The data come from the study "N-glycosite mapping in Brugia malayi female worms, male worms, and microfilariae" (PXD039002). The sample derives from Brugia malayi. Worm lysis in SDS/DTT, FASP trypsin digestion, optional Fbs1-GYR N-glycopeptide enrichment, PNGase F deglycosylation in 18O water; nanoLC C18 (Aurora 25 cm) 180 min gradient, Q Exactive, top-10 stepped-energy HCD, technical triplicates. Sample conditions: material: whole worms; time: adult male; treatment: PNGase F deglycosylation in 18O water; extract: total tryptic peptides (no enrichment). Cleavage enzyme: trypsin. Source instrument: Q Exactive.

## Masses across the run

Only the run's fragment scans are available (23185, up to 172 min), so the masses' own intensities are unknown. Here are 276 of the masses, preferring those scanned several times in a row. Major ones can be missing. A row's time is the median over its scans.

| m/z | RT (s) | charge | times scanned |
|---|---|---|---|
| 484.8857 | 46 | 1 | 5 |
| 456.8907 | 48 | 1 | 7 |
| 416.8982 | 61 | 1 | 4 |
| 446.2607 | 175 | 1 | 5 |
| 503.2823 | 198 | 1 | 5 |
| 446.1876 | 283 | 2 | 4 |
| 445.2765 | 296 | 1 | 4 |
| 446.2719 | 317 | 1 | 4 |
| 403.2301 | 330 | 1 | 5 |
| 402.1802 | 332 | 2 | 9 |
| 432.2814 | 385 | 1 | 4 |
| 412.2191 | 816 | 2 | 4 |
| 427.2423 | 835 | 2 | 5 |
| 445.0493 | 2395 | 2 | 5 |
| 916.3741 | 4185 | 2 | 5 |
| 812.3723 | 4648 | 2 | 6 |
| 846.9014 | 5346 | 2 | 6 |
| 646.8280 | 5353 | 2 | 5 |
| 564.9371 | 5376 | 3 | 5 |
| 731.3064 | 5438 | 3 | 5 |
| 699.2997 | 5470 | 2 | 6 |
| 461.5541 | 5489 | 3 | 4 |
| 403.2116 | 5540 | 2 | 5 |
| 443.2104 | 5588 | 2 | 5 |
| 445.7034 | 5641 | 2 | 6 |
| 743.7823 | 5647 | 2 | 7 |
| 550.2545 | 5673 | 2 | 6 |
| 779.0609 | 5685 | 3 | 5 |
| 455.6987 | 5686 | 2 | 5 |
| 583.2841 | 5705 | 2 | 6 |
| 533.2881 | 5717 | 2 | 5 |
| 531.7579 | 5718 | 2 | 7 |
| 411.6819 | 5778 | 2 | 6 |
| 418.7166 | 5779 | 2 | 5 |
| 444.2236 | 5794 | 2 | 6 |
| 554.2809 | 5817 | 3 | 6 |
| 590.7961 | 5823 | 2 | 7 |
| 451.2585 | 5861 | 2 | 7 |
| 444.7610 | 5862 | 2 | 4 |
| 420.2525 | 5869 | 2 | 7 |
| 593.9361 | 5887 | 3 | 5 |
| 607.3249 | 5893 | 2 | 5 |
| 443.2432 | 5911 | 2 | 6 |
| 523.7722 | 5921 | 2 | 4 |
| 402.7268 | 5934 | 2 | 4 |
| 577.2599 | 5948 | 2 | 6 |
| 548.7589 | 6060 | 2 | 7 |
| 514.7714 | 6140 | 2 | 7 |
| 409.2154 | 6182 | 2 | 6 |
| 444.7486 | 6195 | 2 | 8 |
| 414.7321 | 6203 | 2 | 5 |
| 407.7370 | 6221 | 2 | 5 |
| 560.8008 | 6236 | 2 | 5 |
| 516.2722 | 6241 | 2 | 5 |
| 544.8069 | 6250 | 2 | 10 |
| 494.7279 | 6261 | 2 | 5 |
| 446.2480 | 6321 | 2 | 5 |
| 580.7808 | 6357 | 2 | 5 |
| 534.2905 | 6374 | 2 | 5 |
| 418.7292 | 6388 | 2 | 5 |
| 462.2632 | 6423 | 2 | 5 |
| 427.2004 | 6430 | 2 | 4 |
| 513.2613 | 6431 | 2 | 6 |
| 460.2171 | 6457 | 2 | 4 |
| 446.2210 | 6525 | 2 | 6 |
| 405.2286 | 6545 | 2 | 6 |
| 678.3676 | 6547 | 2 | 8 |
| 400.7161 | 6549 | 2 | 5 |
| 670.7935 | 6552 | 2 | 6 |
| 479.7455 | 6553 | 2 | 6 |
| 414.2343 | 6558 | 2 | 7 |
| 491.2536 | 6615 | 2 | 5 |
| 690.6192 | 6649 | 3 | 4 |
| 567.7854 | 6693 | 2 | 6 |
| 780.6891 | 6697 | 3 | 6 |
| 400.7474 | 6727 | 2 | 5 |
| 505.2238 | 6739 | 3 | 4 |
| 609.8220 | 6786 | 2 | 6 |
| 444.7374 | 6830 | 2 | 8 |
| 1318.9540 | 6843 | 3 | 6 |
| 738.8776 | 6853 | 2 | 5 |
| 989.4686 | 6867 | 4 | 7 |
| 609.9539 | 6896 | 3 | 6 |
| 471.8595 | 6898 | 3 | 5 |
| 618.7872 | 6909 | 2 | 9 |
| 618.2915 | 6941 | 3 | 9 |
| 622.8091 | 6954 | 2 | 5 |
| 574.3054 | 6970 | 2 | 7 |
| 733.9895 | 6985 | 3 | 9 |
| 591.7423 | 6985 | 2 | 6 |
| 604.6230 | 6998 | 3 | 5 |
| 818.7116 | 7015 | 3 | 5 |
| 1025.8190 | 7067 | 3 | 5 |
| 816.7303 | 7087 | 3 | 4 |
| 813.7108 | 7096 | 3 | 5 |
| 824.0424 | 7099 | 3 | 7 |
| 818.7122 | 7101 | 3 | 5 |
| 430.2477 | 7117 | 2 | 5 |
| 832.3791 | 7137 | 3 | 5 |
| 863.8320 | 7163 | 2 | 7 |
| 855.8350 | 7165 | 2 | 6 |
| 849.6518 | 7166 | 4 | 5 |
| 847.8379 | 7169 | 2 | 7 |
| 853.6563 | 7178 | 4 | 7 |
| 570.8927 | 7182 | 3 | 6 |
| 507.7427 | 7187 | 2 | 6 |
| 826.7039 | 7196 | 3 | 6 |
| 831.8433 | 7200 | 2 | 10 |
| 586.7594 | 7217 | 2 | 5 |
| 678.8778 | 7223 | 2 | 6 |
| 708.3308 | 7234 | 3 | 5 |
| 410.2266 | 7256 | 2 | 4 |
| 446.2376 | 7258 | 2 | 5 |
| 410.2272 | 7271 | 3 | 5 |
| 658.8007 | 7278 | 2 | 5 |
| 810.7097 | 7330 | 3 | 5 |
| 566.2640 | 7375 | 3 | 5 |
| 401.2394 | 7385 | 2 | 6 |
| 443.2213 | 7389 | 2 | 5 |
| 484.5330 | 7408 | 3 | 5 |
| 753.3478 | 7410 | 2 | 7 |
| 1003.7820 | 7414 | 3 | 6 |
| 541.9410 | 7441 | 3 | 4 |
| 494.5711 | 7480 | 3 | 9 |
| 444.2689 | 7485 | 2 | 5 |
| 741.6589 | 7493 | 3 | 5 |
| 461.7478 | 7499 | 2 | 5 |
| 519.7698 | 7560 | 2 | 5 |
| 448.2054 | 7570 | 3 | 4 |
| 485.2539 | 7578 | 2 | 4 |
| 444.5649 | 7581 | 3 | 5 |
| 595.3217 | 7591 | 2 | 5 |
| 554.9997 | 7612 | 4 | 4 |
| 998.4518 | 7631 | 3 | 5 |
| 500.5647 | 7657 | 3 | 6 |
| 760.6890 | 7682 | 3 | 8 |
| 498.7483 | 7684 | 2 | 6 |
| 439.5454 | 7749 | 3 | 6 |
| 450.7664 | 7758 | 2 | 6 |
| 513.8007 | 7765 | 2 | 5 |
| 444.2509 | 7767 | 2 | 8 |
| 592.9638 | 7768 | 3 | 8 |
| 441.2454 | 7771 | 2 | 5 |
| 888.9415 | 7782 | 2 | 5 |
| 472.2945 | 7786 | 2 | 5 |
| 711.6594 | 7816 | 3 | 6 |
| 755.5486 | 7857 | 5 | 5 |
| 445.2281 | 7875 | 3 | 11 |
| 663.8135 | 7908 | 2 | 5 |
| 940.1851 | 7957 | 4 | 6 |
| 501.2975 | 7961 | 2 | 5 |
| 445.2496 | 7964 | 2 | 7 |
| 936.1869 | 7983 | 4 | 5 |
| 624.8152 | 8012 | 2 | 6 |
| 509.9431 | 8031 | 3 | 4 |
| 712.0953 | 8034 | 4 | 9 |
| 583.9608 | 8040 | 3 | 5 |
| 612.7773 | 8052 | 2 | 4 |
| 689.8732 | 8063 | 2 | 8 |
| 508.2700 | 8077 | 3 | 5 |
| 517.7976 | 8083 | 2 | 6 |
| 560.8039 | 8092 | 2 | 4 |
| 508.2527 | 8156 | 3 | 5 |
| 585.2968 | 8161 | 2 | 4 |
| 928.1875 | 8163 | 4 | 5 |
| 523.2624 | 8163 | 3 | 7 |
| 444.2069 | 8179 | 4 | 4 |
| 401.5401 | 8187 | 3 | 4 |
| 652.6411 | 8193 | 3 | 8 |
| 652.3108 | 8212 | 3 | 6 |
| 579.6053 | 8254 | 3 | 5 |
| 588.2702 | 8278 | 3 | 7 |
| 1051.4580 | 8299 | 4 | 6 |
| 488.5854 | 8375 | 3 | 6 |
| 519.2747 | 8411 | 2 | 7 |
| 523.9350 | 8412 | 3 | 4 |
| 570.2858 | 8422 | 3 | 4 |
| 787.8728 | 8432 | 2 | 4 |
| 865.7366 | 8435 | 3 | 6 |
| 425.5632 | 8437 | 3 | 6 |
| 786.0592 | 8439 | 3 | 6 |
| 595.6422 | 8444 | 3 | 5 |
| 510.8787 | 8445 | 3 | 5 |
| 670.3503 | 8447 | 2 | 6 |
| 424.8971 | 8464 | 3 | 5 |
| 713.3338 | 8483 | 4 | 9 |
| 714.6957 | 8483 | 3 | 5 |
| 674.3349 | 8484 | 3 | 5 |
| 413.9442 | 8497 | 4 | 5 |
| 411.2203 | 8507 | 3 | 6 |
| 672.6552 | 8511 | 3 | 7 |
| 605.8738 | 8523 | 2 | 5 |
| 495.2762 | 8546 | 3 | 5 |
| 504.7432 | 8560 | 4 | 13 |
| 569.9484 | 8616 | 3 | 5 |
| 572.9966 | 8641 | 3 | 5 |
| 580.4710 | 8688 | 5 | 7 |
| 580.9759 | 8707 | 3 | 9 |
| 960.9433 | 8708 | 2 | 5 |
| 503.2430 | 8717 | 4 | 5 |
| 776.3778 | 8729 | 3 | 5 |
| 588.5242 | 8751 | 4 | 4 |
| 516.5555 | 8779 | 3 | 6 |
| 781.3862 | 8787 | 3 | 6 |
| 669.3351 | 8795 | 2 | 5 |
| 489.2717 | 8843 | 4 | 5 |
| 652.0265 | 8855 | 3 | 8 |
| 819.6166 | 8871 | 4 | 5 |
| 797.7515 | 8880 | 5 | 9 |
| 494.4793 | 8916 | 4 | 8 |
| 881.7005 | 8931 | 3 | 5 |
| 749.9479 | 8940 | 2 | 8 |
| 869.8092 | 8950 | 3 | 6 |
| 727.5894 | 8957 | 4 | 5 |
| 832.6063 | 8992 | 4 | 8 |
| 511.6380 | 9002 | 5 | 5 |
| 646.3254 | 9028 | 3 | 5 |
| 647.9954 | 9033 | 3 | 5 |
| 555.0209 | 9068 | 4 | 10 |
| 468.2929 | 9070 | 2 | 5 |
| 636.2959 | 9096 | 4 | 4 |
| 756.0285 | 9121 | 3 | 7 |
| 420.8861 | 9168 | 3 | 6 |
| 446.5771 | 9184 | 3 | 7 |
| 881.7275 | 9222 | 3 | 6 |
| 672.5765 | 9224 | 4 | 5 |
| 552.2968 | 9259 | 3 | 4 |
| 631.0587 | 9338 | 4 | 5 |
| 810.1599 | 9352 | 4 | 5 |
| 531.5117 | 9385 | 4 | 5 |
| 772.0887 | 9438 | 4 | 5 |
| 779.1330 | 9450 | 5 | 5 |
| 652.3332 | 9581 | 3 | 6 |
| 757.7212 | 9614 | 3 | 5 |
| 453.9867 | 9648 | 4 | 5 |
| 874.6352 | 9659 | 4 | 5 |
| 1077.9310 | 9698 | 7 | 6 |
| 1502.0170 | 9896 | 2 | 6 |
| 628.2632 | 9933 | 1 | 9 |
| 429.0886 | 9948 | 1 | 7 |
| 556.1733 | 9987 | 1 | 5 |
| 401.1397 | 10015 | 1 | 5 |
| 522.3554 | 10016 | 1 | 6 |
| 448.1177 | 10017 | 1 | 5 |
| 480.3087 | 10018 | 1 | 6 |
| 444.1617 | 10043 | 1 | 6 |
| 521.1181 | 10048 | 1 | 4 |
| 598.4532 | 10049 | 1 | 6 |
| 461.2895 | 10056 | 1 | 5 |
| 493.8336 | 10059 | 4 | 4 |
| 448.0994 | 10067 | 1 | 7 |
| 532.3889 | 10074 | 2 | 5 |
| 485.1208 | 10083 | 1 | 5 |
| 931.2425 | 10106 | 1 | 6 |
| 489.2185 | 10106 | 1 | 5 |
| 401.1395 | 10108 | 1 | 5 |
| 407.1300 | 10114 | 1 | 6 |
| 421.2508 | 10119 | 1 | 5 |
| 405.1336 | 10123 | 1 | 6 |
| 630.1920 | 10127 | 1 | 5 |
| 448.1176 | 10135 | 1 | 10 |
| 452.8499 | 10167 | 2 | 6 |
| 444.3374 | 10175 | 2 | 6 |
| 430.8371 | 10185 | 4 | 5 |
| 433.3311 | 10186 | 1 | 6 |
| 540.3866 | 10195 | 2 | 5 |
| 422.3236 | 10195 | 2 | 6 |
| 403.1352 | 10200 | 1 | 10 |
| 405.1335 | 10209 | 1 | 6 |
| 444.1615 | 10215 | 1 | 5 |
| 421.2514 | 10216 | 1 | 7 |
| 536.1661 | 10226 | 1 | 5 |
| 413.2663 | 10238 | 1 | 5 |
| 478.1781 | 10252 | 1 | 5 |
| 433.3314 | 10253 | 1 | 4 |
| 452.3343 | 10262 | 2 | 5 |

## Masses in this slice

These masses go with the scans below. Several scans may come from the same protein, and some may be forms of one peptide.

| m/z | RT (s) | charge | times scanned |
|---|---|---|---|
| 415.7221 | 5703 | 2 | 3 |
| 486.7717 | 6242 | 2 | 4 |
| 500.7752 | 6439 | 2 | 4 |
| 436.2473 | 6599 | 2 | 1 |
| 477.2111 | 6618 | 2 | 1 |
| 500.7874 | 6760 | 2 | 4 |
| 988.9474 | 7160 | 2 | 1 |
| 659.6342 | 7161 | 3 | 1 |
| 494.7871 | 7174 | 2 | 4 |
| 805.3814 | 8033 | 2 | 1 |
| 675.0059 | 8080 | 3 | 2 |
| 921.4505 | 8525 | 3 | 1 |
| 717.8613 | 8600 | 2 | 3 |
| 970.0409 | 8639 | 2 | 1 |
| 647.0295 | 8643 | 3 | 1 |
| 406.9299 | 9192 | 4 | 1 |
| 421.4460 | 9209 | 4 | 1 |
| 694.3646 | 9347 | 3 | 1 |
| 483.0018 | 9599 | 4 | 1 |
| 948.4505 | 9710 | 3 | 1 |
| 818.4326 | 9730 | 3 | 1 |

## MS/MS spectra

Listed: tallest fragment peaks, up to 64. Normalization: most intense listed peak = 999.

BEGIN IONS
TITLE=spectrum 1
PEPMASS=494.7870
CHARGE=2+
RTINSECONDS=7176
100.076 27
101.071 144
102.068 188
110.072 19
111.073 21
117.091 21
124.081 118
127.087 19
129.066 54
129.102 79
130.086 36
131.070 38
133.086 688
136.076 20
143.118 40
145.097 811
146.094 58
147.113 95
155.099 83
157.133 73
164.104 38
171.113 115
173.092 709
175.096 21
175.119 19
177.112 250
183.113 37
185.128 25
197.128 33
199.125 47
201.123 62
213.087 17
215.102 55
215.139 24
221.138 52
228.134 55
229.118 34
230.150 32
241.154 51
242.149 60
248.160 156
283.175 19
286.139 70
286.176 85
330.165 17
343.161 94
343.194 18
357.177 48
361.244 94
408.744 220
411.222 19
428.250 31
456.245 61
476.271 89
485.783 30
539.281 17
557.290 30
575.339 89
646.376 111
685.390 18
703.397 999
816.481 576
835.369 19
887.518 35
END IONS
Marked peaks: 101.071 -> int GA-28, 129.066 -> int GA, 129.102 -> y1-18, 130.086 -> y1-17, 143.118 -> int IG-28, 145.097 -> a2, 147.113 -> y1, 157.133 -> int AI-28, 171.113 -> int IG, 173.092 -> b2, 185.128 -> int AI, 197.128 -> int LT-18, 201.123 -> int DL-28, 215.102 -> int VD, 215.139 -> int LT, 228.134 -> int GAV, 229.118 -> int DL, 230.150 -> y2-18, 242.149 -> int AIG, 248.160 -> y2, 286.139 -> int AVD, 286.176 -> b3, 330.165 -> int DLT, 343.161 -> int GAVD, 343.194 -> b4, 361.244 -> y3, 408.744 -> y8^2, 476.271 -> y4, 485.783 -> p-18^2, 575.339 -> y5, 646.376 -> y6, 685.390 -> y7-18, 703.397 -> y7, 816.481 -> y8, 887.518 -> y9
Candidates, best first:
#1 TAIGAVDLTK [99%]

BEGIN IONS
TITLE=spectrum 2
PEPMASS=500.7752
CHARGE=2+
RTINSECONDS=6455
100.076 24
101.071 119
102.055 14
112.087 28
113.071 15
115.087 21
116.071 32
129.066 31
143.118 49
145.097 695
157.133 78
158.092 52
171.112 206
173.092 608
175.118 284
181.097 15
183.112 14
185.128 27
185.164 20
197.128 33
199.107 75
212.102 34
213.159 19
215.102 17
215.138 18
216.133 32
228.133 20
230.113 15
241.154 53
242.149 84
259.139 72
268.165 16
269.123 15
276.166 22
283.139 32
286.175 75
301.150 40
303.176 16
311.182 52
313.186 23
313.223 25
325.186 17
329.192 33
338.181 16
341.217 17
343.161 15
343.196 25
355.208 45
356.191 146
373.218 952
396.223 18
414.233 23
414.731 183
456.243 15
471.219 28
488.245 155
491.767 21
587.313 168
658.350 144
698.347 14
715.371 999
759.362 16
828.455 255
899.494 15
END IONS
Marked peaks: 101.071 -> int GA-28, 112.087 -> R-17 immonium, 129.066 -> int GA, 143.118 -> int IG-28, 145.097 -> a2, 157.133 -> int AI-28, 158.092 -> y1-17, 171.112 -> int IG, 173.092 -> b2, 175.118 -> y1, 181.097 -> int PT-18, 185.128 -> int AI, 199.107 -> int PT, 215.102 -> int VD, 228.133 -> int GAV, 242.149 -> int AIG, 259.139 -> y2-17, 268.165 -> b3-18, 276.166 -> y2, 286.175 -> b3, 313.186 -> int AIGA, 325.186 -> b4-18, 341.217 -> int IGAV, 343.161 -> int GAVD, 343.196 -> b4, 355.208 -> y3-18, 356.191 -> y3-17, 373.218 -> y3, 396.223 -> b5-18, 414.233 -> b5, 414.731 -> y8^2, 471.219 -> y4-17, 488.245 -> y4, 491.767 -> p-18^2, 587.313 -> y5, 658.350 -> y6, 698.347 -> y7-17, 715.371 -> y7, 828.455 -> y8, 899.494 -> y9
Candidates, best first:
#1 TAIGAVDPTR [99%]

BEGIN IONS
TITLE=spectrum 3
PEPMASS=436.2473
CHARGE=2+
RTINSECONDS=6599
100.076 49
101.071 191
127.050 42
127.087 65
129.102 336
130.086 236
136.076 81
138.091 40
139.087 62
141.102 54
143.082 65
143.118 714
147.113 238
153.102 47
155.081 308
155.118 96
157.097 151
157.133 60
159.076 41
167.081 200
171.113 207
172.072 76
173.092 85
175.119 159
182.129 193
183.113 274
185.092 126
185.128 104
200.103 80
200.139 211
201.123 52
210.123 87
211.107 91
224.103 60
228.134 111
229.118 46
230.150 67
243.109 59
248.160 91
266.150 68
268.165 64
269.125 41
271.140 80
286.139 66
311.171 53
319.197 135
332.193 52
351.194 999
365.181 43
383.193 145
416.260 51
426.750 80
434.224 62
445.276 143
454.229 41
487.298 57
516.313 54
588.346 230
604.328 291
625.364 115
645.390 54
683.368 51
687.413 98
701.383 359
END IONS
Marked peaks: 127.087 -> int PG-28, 129.102 -> y1-18, 130.086 -> y1-17, 143.118 -> a2, 147.113 -> y1, 153.102 -> b2-18, 155.081 -> int PG, 171.113 -> b2, 173.092 -> int AT, 201.123 -> int LD-28, 229.118 -> int LD, 230.150 -> y2-18, 248.160 -> y2, 268.165 -> b3, 286.139 -> int GLD, 319.197 -> y3, 351.194 -> y7^2, 383.193 -> int PGLD, 434.224 -> y4, 454.229 -> int PGLDA, 604.328 -> y6, 683.368 -> y7-18, 701.383 -> y7
Candidates, best first:
#1 AVPGLDATK [99%]

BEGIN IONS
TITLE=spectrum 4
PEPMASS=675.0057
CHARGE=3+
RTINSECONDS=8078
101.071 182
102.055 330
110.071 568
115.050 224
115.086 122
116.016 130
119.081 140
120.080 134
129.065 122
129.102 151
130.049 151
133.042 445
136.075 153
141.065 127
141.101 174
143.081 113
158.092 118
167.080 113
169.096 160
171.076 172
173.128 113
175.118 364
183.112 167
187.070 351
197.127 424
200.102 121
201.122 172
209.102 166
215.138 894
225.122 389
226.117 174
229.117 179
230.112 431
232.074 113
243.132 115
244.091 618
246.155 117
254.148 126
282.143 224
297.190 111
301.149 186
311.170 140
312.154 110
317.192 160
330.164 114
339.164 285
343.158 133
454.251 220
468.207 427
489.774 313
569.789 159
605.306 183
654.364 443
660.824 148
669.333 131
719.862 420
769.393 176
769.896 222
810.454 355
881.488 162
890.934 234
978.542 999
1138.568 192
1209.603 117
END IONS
Marked peaks: 101.071 -> Q immonium, 102.055 -> a1, 110.071 -> H immonium, 115.050 -> int GG, 115.086 -> int AA-28, 129.065 -> int AG, 133.042 -> C(cam) immonium, 141.101 -> int PA-28, 143.081 -> int AA, 158.092 -> y1-17, 169.096 -> int PA, 173.128 -> int VT-28, 175.118 -> y1, 183.112 -> int VT-18, 187.070 -> int GE, 200.102 -> int QA, 201.122 -> int VT, 209.102 -> int HA, 215.138 -> a2, 225.122 -> b2-18, 226.117 -> int PAG, 229.117 -> int EV, 230.112 -> int TQ, 232.074 -> int AC[+57.0215], 243.132 -> b2, 244.091 -> int GGE, 246.155 -> y2, 282.143 -> b3-18, 301.149 -> int TQA, 312.154 -> int EVT-18, 317.192 -> y3, 330.164 -> int EVT, 339.164 -> b4-18, 343.158 -> int GGEV, 454.251 -> y4, 468.207 -> b5-18, 489.774 -> y10^2, 569.789 -> y11^2, 605.306 -> y12^2, 654.364 -> y6, 660.824 -> y13-17^2, 669.333 -> y13^2, 719.862 -> y14^2, 769.393 -> y15^2, 769.896 -> y15^2 isotope, 810.454 -> y8, 881.488 -> y9, 890.934 -> y18^2, 978.542 -> y10, 1138.568 -> y11, 1209.603 -> y12
Candidates, best first:
#1 ELGGEVTQAC[+57.0215]PAGVSIHAAR [99%]

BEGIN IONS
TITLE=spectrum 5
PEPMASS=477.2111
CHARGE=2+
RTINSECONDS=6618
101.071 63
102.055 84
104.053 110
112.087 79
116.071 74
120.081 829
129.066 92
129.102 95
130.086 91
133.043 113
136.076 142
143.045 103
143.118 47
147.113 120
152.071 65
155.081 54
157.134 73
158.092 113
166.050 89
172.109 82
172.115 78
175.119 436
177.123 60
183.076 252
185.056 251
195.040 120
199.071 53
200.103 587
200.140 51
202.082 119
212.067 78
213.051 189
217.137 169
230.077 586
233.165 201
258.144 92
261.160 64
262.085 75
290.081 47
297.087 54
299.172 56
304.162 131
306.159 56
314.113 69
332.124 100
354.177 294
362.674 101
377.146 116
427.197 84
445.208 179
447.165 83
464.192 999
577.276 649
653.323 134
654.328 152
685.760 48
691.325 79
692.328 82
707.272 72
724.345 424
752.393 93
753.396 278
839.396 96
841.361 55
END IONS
Marked peaks: 102.055 -> E immonium, 112.087 -> R-17 immonium, 120.081 -> F immonium, 133.043 -> C(cam) immonium, 158.092 -> y1-17, 175.119 -> y1, 202.082 -> a2, 212.067 -> b2-18, 213.051 -> b2-17, 230.077 -> b2, 233.165 -> int FI-28, 261.160 -> int FI, 262.085 -> int C[+57.0215]E-28, 290.081 -> int C[+57.0215]E, 304.162 -> y2, 362.674 -> y5^2, 377.146 -> b3, 447.165 -> y3-17, 464.192 -> y3, 577.276 -> y4, 724.345 -> y5
Candidates, best first:
#1 DNFIC[+57.0215]ER [99%]

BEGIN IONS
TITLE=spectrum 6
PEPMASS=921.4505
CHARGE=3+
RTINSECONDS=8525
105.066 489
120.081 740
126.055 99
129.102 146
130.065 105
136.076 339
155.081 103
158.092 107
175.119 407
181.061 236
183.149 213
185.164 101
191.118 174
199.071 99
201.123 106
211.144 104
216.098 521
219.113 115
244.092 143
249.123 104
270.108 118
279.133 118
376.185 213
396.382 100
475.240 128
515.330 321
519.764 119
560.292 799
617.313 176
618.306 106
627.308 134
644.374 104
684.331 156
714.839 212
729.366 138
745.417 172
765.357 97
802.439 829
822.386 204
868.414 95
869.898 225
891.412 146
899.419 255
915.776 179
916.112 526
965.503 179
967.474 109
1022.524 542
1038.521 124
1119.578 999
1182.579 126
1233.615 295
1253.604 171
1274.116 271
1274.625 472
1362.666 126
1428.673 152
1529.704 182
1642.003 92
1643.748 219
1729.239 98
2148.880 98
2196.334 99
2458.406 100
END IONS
Marked peaks: 120.081 -> F immonium, 136.076 -> Y immonium, 155.081 -> int PG, 158.092 -> y1-17, 175.119 -> y1, 183.149 -> int PL-28, 191.118 -> int AF-28, 199.071 -> b2-17, 201.123 -> int LS, 211.144 -> int PL, 216.098 -> b2, 219.113 -> int AF, 244.092 -> int EN, 515.330 -> y4, 560.292 -> y10^2, 617.313 -> y11^2, 618.306 -> b12-18^2, 627.308 -> b12^2, 644.374 -> y5, 684.331 -> int PLSDRD, 745.417 -> y6, 765.357 -> b14^2, 802.439 -> y7, 822.386 -> b15^2, 899.419 -> b8, 915.776 -> p-17^3, 916.112 -> p-17^3 isotope, 965.503 -> y8, 1022.524 -> y9, 1119.578 -> y10, 1182.579 -> b11, 1233.615 -> y11, 1253.604 -> b12, 1274.116 -> y23^2, 1274.625 -> y23^2 isotope, 1362.666 -> y12, 1529.704 -> b14, 1643.748 -> b15
Candidates, best first:
#1 SQPLSDRDPSVAFENPGYGTEVQIR [99%]

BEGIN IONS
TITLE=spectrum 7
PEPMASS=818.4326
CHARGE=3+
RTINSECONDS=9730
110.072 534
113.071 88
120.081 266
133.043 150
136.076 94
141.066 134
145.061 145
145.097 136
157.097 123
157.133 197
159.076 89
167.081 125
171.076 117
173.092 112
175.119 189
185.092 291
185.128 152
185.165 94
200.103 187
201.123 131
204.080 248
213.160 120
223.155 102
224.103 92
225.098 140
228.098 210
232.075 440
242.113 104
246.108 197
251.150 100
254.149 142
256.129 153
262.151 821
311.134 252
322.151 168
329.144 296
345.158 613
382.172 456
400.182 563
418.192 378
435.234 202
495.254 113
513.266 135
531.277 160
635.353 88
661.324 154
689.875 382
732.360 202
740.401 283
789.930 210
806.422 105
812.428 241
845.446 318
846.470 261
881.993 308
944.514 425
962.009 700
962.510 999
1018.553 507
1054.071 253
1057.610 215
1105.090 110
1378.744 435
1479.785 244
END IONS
Marked peaks: 110.072 -> H immonium, 133.043 -> C(cam) immonium, 141.066 -> int GT-18, 145.061 -> b2, 145.097 -> int TA-28, 157.097 -> int PS-28, 157.133 -> int AI-28, 159.076 -> int GT, 167.081 -> int PS-18, 173.092 -> int TA, 175.119 -> y1, 185.092 -> int PS, 185.128 -> int AI, 185.165 -> int IV-28, 201.123 -> int VT, 204.080 -> int C[+57.0215]A-28, 213.160 -> int IV, 223.155 -> int HI-28, 225.098 -> int SH, 228.098 -> b3-18, 232.075 -> int C[+57.0215]A, 246.108 -> b3, 251.150 -> int HI, 262.151 -> y2, 322.151 -> int PSH, 329.144 -> b4-18, 345.158 -> int AIC[+57.0215], 400.182 -> b5-18, 418.192 -> b5, 435.234 -> int PSHI, 513.266 -> b6-18, 531.277 -> b6, 661.324 -> y6, 689.875 -> y13^2, 732.360 -> y7, 740.401 -> y14^2, 789.930 -> y15^2, 812.428 -> p-18^3, 845.446 -> y8, 846.470 -> y16^2, 881.993 -> y17^2, 944.514 -> y9, 962.009 -> y18^2, 962.510 -> y18^2 isotope, 1018.553 -> y19^2, 1054.071 -> y20^2, 1378.744 -> y13, 1479.785 -> y14
Candidates, best first:
#1 SGTTAIC[+57.0215]AIVTPSHIVLANLGDSR [99%]

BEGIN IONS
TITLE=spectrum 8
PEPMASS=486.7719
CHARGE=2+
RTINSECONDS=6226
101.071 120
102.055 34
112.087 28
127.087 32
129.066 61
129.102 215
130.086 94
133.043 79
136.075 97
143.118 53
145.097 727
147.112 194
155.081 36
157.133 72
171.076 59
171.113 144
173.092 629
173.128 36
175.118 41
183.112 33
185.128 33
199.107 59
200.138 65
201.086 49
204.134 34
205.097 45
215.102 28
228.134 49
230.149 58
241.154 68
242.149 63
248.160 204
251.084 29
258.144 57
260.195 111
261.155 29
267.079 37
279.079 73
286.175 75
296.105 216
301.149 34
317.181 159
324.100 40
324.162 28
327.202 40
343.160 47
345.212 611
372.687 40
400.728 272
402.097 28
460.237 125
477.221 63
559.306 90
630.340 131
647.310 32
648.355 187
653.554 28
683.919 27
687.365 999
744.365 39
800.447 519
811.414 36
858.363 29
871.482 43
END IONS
Marked peaks: 101.071 -> int GA-28, 129.066 -> int GA, 129.102 -> y1-18, 130.086 -> y1-17, 143.118 -> int IG-28, 145.097 -> a2, 147.112 -> y1, 155.081 -> b2-18, 157.133 -> int AI-28, 171.113 -> int IG, 173.092 -> b2, 185.128 -> int AI, 199.107 -> int PT, 215.102 -> int VD, 228.134 -> int GAV, 230.149 -> y2-18, 242.149 -> int AIG, 248.160 -> y2, 286.175 -> b3, 327.202 -> y3-18, 343.160 -> int GAVD, 345.212 -> y3, 400.728 -> y8^2, 460.237 -> y4, 559.306 -> y5, 630.340 -> y6, 687.365 -> y7, 800.447 -> y8, 871.482 -> y9
Candidates, best first:
#1 TAIGAVDPTK [99%]

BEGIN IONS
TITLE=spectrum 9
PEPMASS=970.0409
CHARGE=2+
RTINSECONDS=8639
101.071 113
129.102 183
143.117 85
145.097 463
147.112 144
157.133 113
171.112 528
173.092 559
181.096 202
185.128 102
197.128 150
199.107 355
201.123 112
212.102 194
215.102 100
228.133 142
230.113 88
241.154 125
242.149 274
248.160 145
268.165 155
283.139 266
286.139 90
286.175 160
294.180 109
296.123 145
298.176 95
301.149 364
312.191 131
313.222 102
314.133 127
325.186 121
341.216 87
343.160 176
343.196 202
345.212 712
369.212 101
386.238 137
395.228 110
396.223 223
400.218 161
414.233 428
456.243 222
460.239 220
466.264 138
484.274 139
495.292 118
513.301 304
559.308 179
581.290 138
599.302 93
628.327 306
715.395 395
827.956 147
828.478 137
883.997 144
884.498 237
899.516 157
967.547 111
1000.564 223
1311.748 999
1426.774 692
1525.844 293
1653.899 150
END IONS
Marked peaks: 129.102 -> y1-18, 143.117 -> int IG-28, 145.097 -> a2, 147.112 -> y1, 157.133 -> int AI-28, 171.112 -> int IG, 173.092 -> b2, 181.096 -> int PT-18, 185.128 -> int AI, 199.107 -> int PT, 215.102 -> int VD, 228.133 -> int GAV, 242.149 -> int AIG, 248.160 -> y2, 268.165 -> b3-18, 286.139 -> int AVD, 286.175 -> b3, 294.180 -> int PTL-18, 296.123 -> int DPT-18, 312.191 -> int PTL, 314.133 -> int DPT, 325.186 -> b4-18, 341.216 -> int IGAV, 343.160 -> int GAVD, 343.196 -> b4, 345.212 -> y3, 386.238 -> a5, 396.223 -> b5-18, 414.233 -> b5, 460.239 -> y4, 484.274 -> int PTLTA, 495.292 -> b6-18, 513.301 -> b6, 559.308 -> y5, 628.327 -> b7, 715.395 -> y7, 828.478 -> y8, 883.997 -> y18^2, 884.498 -> y18^2 isotope, 899.516 -> y9, 1000.564 -> y10, 1311.748 -> y13, 1426.774 -> y14, 1525.844 -> y15, 1653.899 -> y17
Candidates, best first:
#1 TAIGAVDPTLTAIGVVDPTK [99%]

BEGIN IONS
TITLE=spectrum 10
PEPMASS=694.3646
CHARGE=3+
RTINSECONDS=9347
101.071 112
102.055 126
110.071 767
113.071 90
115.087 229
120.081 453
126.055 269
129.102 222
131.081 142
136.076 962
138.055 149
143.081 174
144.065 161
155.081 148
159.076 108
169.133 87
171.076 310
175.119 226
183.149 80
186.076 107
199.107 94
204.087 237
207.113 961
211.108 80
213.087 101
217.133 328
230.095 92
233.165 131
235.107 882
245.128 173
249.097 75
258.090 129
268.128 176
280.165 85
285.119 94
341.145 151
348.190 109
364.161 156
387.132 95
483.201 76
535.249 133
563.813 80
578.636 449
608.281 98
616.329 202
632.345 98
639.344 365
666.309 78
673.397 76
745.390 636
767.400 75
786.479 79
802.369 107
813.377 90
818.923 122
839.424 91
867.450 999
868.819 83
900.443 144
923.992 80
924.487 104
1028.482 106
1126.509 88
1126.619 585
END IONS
Marked peaks: 101.071 -> Q immonium, 102.055 -> E immonium, 110.071 -> H immonium, 120.081 -> F immonium, 136.076 -> Y immonium, 175.119 -> y1, 207.113 -> a2, 217.133 -> int PF-28, 235.107 -> b2, 245.128 -> int PF, 341.145 -> int PQD, 348.190 -> b3, 364.161 -> int PEH, 563.813 -> y10^2, 578.636 -> y15^3, 608.281 -> int PFPEH, 616.329 -> y16^3, 632.345 -> y11^2, 673.397 -> y6, 745.390 -> y13^2, 786.479 -> y7, 818.923 -> y14^2, 867.450 -> y15^2, 923.992 -> y16^2, 924.487 -> y16^2 isotope, 1126.619 -> y10
Candidates, best first:
#1 AYLPFPEHPQDLTVNAIR [99%]

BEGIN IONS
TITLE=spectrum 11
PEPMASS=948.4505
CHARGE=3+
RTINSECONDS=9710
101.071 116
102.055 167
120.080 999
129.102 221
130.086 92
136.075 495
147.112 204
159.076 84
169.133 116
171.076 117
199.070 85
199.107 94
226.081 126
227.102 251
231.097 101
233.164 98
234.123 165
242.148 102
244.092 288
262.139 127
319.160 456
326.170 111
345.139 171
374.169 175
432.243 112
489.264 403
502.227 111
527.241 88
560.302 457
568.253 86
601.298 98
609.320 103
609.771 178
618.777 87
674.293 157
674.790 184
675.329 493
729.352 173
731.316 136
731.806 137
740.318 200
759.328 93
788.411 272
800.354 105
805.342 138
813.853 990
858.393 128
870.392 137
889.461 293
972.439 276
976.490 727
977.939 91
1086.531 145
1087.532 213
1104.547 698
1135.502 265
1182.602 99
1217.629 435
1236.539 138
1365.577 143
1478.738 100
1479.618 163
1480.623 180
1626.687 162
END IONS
Marked peaks: 101.071 -> Q immonium, 102.055 -> E immonium, 120.080 -> F immonium, 129.102 -> y1-18, 130.086 -> y1-17, 136.075 -> Y immonium, 147.112 -> y1, 169.133 -> a2, 199.107 -> int PE-28, 226.081 -> int EN-18, 227.102 -> int PE, 231.097 -> int TE, 242.148 -> int IQ, 244.092 -> int EN, 262.139 -> y2, 319.160 -> y3, 326.170 -> b3, 345.139 -> int TEN, 374.169 -> int PEF, 432.243 -> y4, 489.264 -> y5, 502.227 -> int PEFQ, 560.302 -> y6, 601.298 -> b5, 609.320 -> y12^2, 675.329 -> y7, 729.352 -> b6, 759.328 -> int PEFQQE, 788.411 -> y8, 858.393 -> b7, 889.461 -> y9, 972.439 -> b8, 976.490 -> y10, 1086.531 -> y11-18, 1087.532 -> y11-17, 1104.547 -> y11, 1135.502 -> b9, 1217.629 -> y12, 1236.539 -> b10, 1365.577 -> b11, 1478.738 -> y14, 1479.618 -> b12, 1480.623 -> b12 isotope, 1626.687 -> b13
Candidates, best first:
#1 VPEFQQENYTENFIQSTLDAGLGDK [85%]
#2 PVEFQQENYTENFIQSTLDAGLGDK [15%]
These differ by one swap of neighbours.

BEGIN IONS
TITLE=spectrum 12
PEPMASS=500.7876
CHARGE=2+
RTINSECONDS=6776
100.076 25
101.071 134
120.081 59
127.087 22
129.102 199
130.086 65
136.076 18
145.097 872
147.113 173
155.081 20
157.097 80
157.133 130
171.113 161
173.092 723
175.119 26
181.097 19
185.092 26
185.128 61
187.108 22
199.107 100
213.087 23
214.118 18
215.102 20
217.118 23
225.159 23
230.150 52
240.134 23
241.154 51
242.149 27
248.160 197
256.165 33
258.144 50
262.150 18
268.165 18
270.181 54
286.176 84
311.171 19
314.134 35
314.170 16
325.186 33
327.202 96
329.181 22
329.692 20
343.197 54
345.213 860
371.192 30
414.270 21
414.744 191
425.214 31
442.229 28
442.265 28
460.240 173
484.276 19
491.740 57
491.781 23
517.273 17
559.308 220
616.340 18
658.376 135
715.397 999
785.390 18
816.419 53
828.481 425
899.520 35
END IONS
Against scan 9, this peptide measures about 938.51 Da lighter. Recurring here: scan 9's y1, y2, y3, y4, y5, y7, y8 and y9. Moved by the same mass, divided by the ion's charge: that scan's y18^2 to 414.744 (y8^2 here).
Marked peaks: 129.102 -> y1-18, 130.086 -> y1-17, 145.097 -> a2, 147.113 -> y1, 155.081 -> b2-18, 157.097 -> int GV, 157.133 -> int AI-28, 171.113 -> int IG, 173.092 -> b2, 181.097 -> int PT-18, 185.092 -> int DP-28, 185.128 -> int AI, 187.108 -> int VD-28, 199.107 -> int PT, 213.087 -> int DP, 215.102 -> int VD, 230.150 -> y2-18, 242.149 -> int AIG, 248.160 -> y2, 256.165 -> int GVV, 268.165 -> b3-18, 270.181 -> int IGV, 286.176 -> b3, 314.134 -> int DPT, 314.170 -> int VVD, 325.186 -> b4-18, 327.202 -> y3-18, 329.692 -> y6^2, 343.197 -> b4, 345.213 -> y3, 371.192 -> int GVVD, 414.270 -> a5, 414.744 -> y8^2, 442.229 -> y4-18, 442.265 -> b5, 460.240 -> y4, 491.781 -> p-18^2, 559.308 -> y5, 658.376 -> y6, 715.397 -> y7, 828.481 -> y8, 899.520 -> y9
Candidates, best first:
#1 TAIGVVDPTK [99%]

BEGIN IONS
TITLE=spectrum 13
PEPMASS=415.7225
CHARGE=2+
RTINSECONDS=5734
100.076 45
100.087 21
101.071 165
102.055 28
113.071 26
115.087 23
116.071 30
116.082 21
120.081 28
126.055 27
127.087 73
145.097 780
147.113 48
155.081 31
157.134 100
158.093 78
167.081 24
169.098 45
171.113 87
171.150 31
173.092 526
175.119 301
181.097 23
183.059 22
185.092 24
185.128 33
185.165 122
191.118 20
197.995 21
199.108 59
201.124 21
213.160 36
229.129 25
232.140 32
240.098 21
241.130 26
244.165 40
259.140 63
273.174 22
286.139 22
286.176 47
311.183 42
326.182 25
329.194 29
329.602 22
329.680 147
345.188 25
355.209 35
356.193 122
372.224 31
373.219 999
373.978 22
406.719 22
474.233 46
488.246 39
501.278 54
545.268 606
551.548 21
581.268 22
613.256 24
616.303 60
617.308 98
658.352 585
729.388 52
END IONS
Marked peaks: 145.097 -> a2, 155.081 -> b2-18, 157.134 -> int AI-28, 158.093 -> y1-17, 171.113 -> int IG, 173.092 -> b2, 175.119 -> y1, 181.097 -> int PT-18, 185.128 -> int AI, 199.108 -> int PT, 259.140 -> y2-17, 286.139 -> int IGD, 286.176 -> b3, 329.680 -> y6^2, 355.209 -> y3-18, 356.193 -> y3-17, 373.219 -> y3, 406.719 -> p-18^2, 488.246 -> y4, 545.268 -> y5, 658.352 -> y6, 729.388 -> y7
Candidates, best first:
#1 TAIGDPTR [99%]

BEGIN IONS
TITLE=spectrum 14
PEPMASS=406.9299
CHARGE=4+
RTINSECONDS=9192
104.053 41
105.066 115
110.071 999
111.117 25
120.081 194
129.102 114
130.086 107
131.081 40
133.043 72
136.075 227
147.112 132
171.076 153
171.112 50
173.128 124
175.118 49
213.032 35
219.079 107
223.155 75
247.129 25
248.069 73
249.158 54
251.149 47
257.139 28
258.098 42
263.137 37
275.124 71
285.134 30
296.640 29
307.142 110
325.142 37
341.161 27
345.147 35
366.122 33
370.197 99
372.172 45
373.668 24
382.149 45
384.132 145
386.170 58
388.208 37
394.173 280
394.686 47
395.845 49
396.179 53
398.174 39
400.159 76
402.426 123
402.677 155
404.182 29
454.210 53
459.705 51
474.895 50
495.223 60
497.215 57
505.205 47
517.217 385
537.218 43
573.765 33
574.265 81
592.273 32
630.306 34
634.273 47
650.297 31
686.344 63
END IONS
Marked peaks: 104.053 -> M immonium, 110.071 -> H immonium, 120.081 -> F immonium, 129.102 -> y1-18, 130.086 -> y1-17, 133.043 -> C(cam) immonium, 147.112 -> y1, 219.079 -> a2, 223.155 -> int HI-28, 247.129 -> int HH-28, 248.069 -> int SC[+57.0215], 251.149 -> int HI, 257.139 -> int HF-28, 275.124 -> int HH, 285.134 -> int HF, 296.640 -> y5^2, 307.142 -> y2, 345.147 -> b8^3, 366.122 -> b3-18, 384.132 -> b3, 386.170 -> b6^2, 388.208 -> int HIH, 394.173 -> y3, 400.159 -> int HFD, 402.426 -> p-18^4, 402.677 -> p-17^4, 459.705 -> b7^2, 495.223 -> y4, 497.215 -> b4, 517.217 -> b8^2, 537.218 -> int HHFD, 574.265 -> y5-18, 592.273 -> y5, 634.273 -> b5
Candidates, best first:
#1 DMHIHHFDPTSC[+57.0215]K [99%]

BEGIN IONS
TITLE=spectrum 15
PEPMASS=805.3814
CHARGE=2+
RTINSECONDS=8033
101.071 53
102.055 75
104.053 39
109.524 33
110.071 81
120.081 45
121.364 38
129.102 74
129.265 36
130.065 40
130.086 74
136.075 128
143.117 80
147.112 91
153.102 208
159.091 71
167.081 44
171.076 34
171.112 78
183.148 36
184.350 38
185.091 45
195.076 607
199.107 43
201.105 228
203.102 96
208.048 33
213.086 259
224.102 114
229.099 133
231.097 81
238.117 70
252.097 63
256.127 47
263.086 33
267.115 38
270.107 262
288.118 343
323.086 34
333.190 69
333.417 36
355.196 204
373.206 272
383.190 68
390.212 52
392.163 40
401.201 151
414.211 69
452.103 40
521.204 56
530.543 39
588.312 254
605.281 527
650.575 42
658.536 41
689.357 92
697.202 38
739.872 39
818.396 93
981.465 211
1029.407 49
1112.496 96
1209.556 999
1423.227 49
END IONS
Marked peaks: 102.055 -> a1, 104.053 -> M immonium, 129.102 -> y1-18, 130.086 -> y1-17, 136.075 -> Y immonium, 143.117 -> int GL-28, 147.112 -> y1, 159.091 -> W immonium, 171.112 -> int GL, 199.107 -> int TP, 201.105 -> int PM-28, 203.102 -> a2, 213.086 -> b2-18, 229.099 -> int PM, 231.097 -> b2, 238.117 -> int PTG-18, 256.127 -> int PTG, 270.107 -> b3-18, 288.118 -> b3, 333.190 -> y2, 373.206 -> a4, 383.190 -> b4-18, 390.212 -> y3, 392.163 -> int PMY, 401.201 -> b4, 521.204 -> int PMYE, 588.312 -> y5, 605.281 -> y10^2, 689.357 -> y6, 818.396 -> y7, 981.465 -> y8, 1112.496 -> y9, 1209.556 -> y10
Candidates, best first:
#1 ETGLPMYETPTGWK [99%]

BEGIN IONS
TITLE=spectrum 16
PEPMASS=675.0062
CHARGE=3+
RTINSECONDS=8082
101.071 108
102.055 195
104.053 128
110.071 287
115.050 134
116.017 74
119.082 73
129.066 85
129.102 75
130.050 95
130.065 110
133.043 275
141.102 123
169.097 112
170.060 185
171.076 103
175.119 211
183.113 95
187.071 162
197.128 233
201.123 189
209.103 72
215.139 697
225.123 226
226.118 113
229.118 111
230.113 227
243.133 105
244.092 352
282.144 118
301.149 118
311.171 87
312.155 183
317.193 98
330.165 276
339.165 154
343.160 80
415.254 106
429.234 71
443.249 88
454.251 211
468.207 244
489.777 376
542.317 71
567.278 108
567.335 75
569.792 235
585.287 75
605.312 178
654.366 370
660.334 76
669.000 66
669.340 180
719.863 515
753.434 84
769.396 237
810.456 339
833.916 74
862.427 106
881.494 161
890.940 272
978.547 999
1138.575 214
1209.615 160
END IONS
Same precursor as scan 4 and at about the same time. Shared peaks include that scan's y11, y11^2, y12, y12^2, y13^2, y14^2, y15^2 and y18^2.
Marked peaks: 101.071 -> Q immonium, 102.055 -> a1, 110.071 -> H immonium, 115.050 -> int GG, 129.066 -> int AG, 133.043 -> C(cam) immonium, 141.102 -> int PA-28, 169.097 -> int PA, 175.119 -> y1, 183.113 -> int VT-18, 187.071 -> int GE, 201.123 -> int VT, 209.103 -> int HA, 215.139 -> a2, 225.123 -> b2-18, 226.118 -> int PAG, 229.118 -> int EV, 230.113 -> int TQ, 243.133 -> b2, 244.092 -> int GGE, 282.144 -> b3-18, 301.149 -> int TQA, 312.155 -> int EVT-18, 317.193 -> y3, 330.165 -> int EVT, 339.165 -> b4-18, 343.160 -> int GGEV, 454.251 -> y4, 468.207 -> b5-18, 489.777 -> y10^2, 567.278 -> b6-18, 567.335 -> y5, 569.792 -> y11^2, 585.287 -> b6, 605.312 -> y12^2, 654.366 -> y6, 660.334 -> y13-18^2, 669.000 -> p-18^3, 669.340 -> y13^2, 719.863 -> y14^2, 753.434 -> y7, 769.396 -> y15^2, 810.456 -> y8, 833.916 -> y16^2, 862.427 -> y17^2, 881.494 -> y9, 890.940 -> y18^2, 978.547 -> y10, 1138.575 -> y11, 1209.615 -> y12
Candidates, best first:
#1 ELGGEVTQAC[+57.0215]PAGVSIHAAR [99%]

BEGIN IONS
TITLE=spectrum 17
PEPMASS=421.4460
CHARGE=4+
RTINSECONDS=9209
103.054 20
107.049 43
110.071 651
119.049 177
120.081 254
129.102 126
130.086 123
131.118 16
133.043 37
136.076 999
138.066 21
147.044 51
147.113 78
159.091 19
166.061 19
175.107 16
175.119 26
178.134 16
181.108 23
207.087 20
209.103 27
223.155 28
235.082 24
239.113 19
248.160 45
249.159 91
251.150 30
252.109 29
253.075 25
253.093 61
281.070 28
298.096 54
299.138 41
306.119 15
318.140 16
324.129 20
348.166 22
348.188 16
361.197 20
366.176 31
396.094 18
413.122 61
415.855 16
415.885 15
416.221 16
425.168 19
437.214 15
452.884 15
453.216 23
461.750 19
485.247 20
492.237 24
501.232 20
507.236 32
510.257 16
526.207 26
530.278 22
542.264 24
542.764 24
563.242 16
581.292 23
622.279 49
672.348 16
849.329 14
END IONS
Marked peaks: 110.071 -> H immonium, 120.081 -> F immonium, 129.102 -> y1-18, 130.086 -> y1-17, 133.043 -> C(cam) immonium, 136.076 -> Y immonium, 147.113 -> y1, 181.108 -> int HA-28, 209.103 -> int HA, 223.155 -> int LH-28, 248.160 -> y2, 251.150 -> int LH, 253.093 -> int HD, 298.096 -> int C[+57.0215]H, 299.138 -> a2, 324.129 -> int HAD, 366.176 -> int HDL, 413.122 -> int C[+57.0215]HD, 416.221 -> y7^2, 437.214 -> int DLHA, 452.884 -> y11^3, 453.216 -> y11^3 isotope, 507.236 -> y12^3, 510.257 -> y4, 526.207 -> int IC[+57.0215]HD, 542.264 -> y9^2, 542.764 -> y9^2 isotope, 581.292 -> y5, 622.279 -> y10^2
Candidates, best first:
#1 YYIC[+57.0215]HDLHADFTK [99%]

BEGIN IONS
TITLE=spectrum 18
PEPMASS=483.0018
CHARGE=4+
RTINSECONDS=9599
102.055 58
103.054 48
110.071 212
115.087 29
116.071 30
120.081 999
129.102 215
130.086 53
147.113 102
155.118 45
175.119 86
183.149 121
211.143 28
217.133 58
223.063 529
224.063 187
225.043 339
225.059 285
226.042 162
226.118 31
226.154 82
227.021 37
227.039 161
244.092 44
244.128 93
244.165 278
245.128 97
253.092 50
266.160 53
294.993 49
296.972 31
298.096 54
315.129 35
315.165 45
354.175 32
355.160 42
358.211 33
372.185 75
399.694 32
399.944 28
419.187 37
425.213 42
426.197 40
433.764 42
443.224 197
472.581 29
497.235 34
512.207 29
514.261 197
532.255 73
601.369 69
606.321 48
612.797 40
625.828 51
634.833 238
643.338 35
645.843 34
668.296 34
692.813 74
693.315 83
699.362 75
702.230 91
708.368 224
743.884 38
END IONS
Marked peaks: 102.055 -> E immonium, 110.071 -> H immonium, 120.081 -> F immonium, 129.102 -> y1-18, 130.086 -> y1-17, 147.113 -> y1, 183.149 -> int LP-28, 211.143 -> int LP, 217.133 -> int PF-28, 226.118 -> b2-18, 226.154 -> y2-18, 244.092 -> int DQ, 244.128 -> b2, 244.165 -> y2, 245.128 -> int PF, 253.092 -> int DH, 266.160 -> int HK, 315.129 -> int DQA, 354.175 -> b3-18, 355.160 -> b3-17, 358.211 -> int PFL, 372.185 -> b3, 425.213 -> b4-18, 426.197 -> b4-17, 433.764 -> y7^2, 443.224 -> b4, 472.581 -> y12^3, 497.235 -> b5-17, 514.261 -> b5, 601.369 -> y5, 606.321 -> y10^2, 625.828 -> y11-18^2, 634.833 -> y11^2, 699.362 -> y12-18^2, 708.368 -> y12^2, 743.884 -> y13^2
Candidates, best first:
#1 KDQAAFGTEDHKPFLPK [99%]

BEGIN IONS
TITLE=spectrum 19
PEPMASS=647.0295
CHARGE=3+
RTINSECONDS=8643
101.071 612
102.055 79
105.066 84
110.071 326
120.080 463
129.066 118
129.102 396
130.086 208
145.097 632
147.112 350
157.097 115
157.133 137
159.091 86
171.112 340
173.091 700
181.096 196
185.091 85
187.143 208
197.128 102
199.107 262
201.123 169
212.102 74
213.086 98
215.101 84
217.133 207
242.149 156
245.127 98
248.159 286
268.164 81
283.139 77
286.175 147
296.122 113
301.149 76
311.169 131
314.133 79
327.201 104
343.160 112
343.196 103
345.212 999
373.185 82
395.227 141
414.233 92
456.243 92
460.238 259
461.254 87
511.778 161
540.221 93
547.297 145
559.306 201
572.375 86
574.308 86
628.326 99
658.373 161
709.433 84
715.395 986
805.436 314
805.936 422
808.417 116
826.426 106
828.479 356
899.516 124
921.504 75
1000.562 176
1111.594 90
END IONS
Same neutral mass as scan 9, at another charge and at about the same time. The peaks in common include that scan's y2, y3, y4, y5, y7, y8, y9 and y10.
Marked peaks: 101.071 -> int GA-28, 129.066 -> int GA, 129.102 -> y1-18, 130.086 -> y1-17, 145.097 -> a2, 147.112 -> y1, 157.097 -> int GV, 171.112 -> int IG, 173.091 -> b2, 181.096 -> int PT-18, 185.091 -> int DP-28, 199.107 -> int PT, 213.086 -> int DP, 215.101 -> int VD, 242.149 -> int AIG, 248.159 -> y2, 268.164 -> b3-18, 286.175 -> b3, 296.122 -> int DPT-18, 314.133 -> int DPT, 327.201 -> y3-18, 343.160 -> int GAVD, 343.196 -> b4, 345.212 -> y3, 414.233 -> b5, 460.238 -> y4, 559.306 -> y5, 628.326 -> b7, 658.373 -> y6, 715.395 -> y7, 808.417 -> b9-18, 826.426 -> b9, 828.479 -> y8, 899.516 -> y9, 921.504 -> b10-18, 1000.562 -> y10, 1111.594 -> b12
Candidates, best first:
#1 TAIGAVDPTLTAIGVVDPTK [99%]

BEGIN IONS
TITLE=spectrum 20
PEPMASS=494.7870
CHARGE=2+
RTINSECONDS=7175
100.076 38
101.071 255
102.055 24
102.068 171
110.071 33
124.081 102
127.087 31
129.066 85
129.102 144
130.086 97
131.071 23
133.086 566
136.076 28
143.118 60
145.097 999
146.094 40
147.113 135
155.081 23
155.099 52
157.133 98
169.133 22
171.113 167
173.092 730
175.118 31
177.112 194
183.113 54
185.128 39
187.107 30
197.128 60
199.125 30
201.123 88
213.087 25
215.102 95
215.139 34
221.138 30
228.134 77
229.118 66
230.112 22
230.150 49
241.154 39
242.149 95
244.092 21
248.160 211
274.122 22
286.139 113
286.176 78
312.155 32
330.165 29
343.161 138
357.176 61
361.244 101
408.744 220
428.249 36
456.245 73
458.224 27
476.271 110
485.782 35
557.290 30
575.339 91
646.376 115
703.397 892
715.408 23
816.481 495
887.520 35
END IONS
Same precursor as scan 1 and at about the same time. Recurring here: that scan's y3, y4, y5, y6, y7, y8, y8^2 and y9.
Marked peaks: 101.071 -> int GA-28, 129.066 -> int GA, 129.102 -> y1-18, 130.086 -> y1-17, 143.118 -> int IG-28, 145.097 -> a2, 147.113 -> y1, 155.081 -> b2-18, 157.133 -> int AI-28, 171.113 -> int IG, 173.092 -> b2, 185.128 -> int AI, 187.107 -> int VD-28, 197.128 -> int LT-18, 201.123 -> int DL-28, 215.102 -> int VD, 215.139 -> int LT, 228.134 -> int GAV, 229.118 -> int DL, 230.150 -> y2-18, 242.149 -> int AIG, 248.160 -> y2, 286.139 -> int AVD, 286.176 -> b3, 312.155 -> int DLT-18, 330.165 -> int DLT, 343.161 -> int GAVD, 361.244 -> y3, 408.744 -> y8^2, 476.271 -> y4, 485.782 -> p-18^2, 575.339 -> y5, 646.376 -> y6, 703.397 -> y7, 816.481 -> y8, 887.520 -> y9
Candidates, best first:
#1 TAIGAVDLTK [99%]

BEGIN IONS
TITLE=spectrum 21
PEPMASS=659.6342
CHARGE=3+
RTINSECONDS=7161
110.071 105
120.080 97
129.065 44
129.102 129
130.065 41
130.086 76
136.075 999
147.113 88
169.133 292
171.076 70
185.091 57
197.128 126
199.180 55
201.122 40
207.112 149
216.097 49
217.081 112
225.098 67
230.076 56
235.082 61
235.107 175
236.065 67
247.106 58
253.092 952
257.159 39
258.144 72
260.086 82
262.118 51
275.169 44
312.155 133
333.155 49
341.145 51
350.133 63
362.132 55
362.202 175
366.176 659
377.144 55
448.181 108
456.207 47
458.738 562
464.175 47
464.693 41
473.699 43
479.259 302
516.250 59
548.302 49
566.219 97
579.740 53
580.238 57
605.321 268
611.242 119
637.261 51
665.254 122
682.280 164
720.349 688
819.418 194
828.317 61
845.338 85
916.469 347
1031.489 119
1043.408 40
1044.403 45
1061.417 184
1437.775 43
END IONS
Marked peaks: 120.080 -> F immonium, 129.102 -> y1-18, 130.086 -> y1-17, 136.075 -> Y immonium, 147.113 -> y1, 169.133 -> int PV-28, 197.128 -> int PV, 207.112 -> a2, 216.097 -> int SQ, 217.081 -> int TD, 230.076 -> int DN, 235.107 -> b2, 257.159 -> y2-18, 258.144 -> y2-17, 260.086 -> int DGS, 262.118 -> int NF, 275.169 -> y2, 312.155 -> int DPV, 333.155 -> int NFA, 350.133 -> b3, 362.202 -> y3, 377.144 -> int DNF, 448.181 -> int ADNF, 456.207 -> int PVDGS, 458.738 -> y9^2, 464.175 -> b4, 516.250 -> y10^2, 548.302 -> y5, 605.321 -> y6, 611.242 -> b5, 665.254 -> b6-17, 682.280 -> b6, 720.349 -> y7, 819.418 -> y8, 828.317 -> b7-17, 845.338 -> b7, 916.469 -> y9, 1031.489 -> y10, 1043.408 -> b9-18, 1044.403 -> b9-18 isotope, 1061.417 -> b9
Candidates, best first:
#1 YADNFAYTDPVDGSVSQK [99%]

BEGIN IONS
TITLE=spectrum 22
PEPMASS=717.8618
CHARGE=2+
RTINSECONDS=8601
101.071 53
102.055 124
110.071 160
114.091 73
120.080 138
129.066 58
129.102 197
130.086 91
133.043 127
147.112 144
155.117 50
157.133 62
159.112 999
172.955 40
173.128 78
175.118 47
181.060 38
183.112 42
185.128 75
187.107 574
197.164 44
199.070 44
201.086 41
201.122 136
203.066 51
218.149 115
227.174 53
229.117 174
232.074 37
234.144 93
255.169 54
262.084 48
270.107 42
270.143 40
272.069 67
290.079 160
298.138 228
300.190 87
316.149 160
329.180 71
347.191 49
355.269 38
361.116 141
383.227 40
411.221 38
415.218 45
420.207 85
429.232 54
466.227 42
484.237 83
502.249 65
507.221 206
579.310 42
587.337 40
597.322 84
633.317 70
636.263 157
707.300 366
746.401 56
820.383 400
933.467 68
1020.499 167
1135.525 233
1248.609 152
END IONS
Marked peaks: 102.055 -> E immonium, 129.102 -> y1-18, 130.086 -> y1-17, 133.043 -> C(cam) immonium, 147.112 -> y1, 157.133 -> int LA-28, 159.112 -> a2, 185.128 -> int LA, 187.107 -> b2, 201.086 -> int AE, 201.122 -> y2-17, 203.066 -> int DS, 218.149 -> y2, 227.174 -> int IL, 229.117 -> int ID, 262.084 -> int EC[+57.0215]-28, 272.069 -> int EC[+57.0215]-18, 290.079 -> int EC[+57.0215], 298.138 -> int IDS-18, 300.190 -> b3, 316.149 -> int IDS, 329.180 -> y3-18, 347.191 -> y3, 361.116 -> int AEC[+57.0215], 415.218 -> b4, 429.232 -> int IDSI, 484.237 -> b5-18, 502.249 -> b5, 507.221 -> y4, 597.322 -> b6-18, 636.263 -> y5, 707.300 -> y6, 820.383 -> y7, 933.467 -> y8, 1020.499 -> y9, 1135.525 -> y10, 1248.609 -> y11
Candidates, best first:
#1 SVIDSILAEC[+57.0215]EAK [99%]
Probable co-eluting peptide: KLIAC[+57.0215]FGQDNEQINVGESK/3 at m/z 717.36, with 234.144 -> y2, 355.269 -> b3, 420.207 -> y4, 633.317 -> y6, 746.401 -> y7

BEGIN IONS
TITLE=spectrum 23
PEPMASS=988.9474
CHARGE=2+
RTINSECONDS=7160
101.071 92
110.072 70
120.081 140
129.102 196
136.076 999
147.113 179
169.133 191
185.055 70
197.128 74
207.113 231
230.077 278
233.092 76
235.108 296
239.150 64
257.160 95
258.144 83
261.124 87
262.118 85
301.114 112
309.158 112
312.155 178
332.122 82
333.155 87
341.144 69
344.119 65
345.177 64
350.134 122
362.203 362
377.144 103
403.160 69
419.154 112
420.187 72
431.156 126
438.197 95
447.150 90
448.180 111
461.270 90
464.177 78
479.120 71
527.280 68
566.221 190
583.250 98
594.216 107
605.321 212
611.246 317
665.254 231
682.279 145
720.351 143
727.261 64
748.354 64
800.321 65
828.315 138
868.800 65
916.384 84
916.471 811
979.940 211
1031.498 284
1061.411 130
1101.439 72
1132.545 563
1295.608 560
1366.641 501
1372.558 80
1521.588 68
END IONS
The same neutral mass as scan 21, in a different charge state and at about the same time. Recurring here: scan 21's b6, b9, y1, y3, y6, y7, y9 and y10.
Marked peaks: 101.071 -> Q immonium, 120.081 -> F immonium, 129.102 -> y1-18, 136.076 -> Y immonium, 147.113 -> y1, 169.133 -> int PV-28, 197.128 -> int PV, 207.113 -> a2, 230.077 -> int DN, 235.108 -> b2, 257.160 -> y2-18, 258.144 -> y2-17, 262.118 -> int NF, 301.114 -> int ADN, 312.155 -> int DPV, 332.122 -> b3-18, 333.155 -> int NFA, 345.177 -> y3-17, 350.134 -> b3, 362.203 -> y3, 377.144 -> int DNF, 447.150 -> b4-17, 448.180 -> int ADNF, 461.270 -> y4, 464.177 -> b4, 583.250 -> a5, 594.216 -> b5-17, 605.321 -> y6, 611.246 -> b5, 665.254 -> b6-17, 682.279 -> b6, 720.351 -> y7, 748.354 -> y14-18^2, 828.315 -> b7-17, 916.471 -> y9, 979.940 -> p-18^2, 1031.498 -> y10, 1061.411 -> b9, 1132.545 -> y11, 1295.608 -> y12, 1366.641 -> y13, 1372.558 -> b12
Candidates, best first:
#1 YADNFAYTDPVDGSVSQK [99%]

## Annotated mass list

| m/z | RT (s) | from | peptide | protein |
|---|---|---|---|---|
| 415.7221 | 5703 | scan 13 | TAIGDPTR | Bm10819 (A0A0J9Y1N4) |
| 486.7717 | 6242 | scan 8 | TAIGAVDPTK | Bm10819 (A0A0J9Y1N4) |
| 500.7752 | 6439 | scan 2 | TAIGAVDPTR | Bm10819 (A0A0J9Y1N4) |
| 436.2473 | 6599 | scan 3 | AVPGLDATK | bma-ppm-1.a |
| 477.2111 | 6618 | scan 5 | DNFIC[+57.0215]ER | Bma-asm-1 |
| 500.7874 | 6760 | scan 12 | TAIGVVDPTK | Bm10819 (A0A0J9Y1N4) |
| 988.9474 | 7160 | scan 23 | YADNFAYTDPVDGSVSQK | phosphoglucomutase (alpha-D-glucose-1,6-bisphosphate-dependent) (A0A1I9G399) |
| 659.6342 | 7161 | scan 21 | YADNFAYTDPVDGSVSQK | phosphoglucomutase (alpha-D-glucose-1,6-bisphosphate-dependent) (A0A1I9G399) |
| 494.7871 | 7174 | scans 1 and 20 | TAIGAVDLTK | Bm10819 (A0A0J9Y1N4) |
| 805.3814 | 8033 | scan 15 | ETGLPMYETPTGWK | phosphoglucomutase (alpha-D-glucose-1,6-bisphosphate-dependent) (A0A1I9G399) |
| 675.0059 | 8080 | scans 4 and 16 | ELGGEVTQAC[+57.0215]PAGVSIHAAR | bma-ppm-1.a |
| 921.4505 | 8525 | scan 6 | SQPLSDRDPSVAFENPGYGTEVQIR | Bm2376 (A0A0H5S420) |
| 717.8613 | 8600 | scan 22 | SVIDSILAEC[+57.0215]EAK | bma-ppm-1.a |
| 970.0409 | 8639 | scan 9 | TAIGAVDPTLTAIGVVDPTK | Bm10819 (A0A0J9Y1N4) |
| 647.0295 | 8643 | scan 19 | TAIGAVDPTLTAIGVVDPTK | Bm10819 (A0A0J9Y1N4) |
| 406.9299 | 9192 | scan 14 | DMHIHHFDPTSC[+57.0215]K | Bm2376 (A0A0H5S420) |
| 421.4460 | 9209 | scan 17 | YYIC[+57.0215]HDLHADFTK | phosphoglucomutase (alpha-D-glucose-1,6-bisphosphate-dependent) (A0A1I9G399) |
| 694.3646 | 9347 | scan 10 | AYLPFPEHPQDLTVNAIR | Bm2376 (A0A0H5S420) |
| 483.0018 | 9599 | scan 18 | KDQAAFGTEDHKPFLPK | bma-ppm-1.a |
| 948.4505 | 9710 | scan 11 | VPEFQQENYTENFIQSTLDAGLGDK | phosphoglucomutase (alpha-D-glucose-1,6-bisphosphate-dependent) (A0A1I9G399) |
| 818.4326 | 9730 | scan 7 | SGTTAIC[+57.0215]AIVTPSHIVLANLGDSR | bma-ppm-1.a |

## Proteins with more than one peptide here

- Scans 1, 2, 8, 9, 12, 13, 19 and 20: 6 peptides of Bm10819 (Bm10819, A0A0J9Y1N4). These scans cover residues 100-147 and 208-217 of its 337 residues.
- Scans 3, 4, 7, 16, 18 and 22: 5 peptides of BMA-PPM-1 (bma-ppm-1.a, A0A1U7F423). These scans cover residues 137-160, 166-182, 216-224 and 349-381 of its 395 residues.
- Scans 6, 10 and 14: 3 peptides of Bm2376 (Bm2376, A0A0H5S420). These scans cover residues 194-206, 270-287 and 1413-1437 of its 1477 residues.
- Scans 11, 15, 17, 21 and 23: 4 peptides of phosphoglucomutase (alpha-D-glucose-1,6-bisphosphate-dependent) (Bm13746, A0A1I9G399). These scans cover residues 29-53, 165-177, 356-369 and 477-494 of its 587 residues.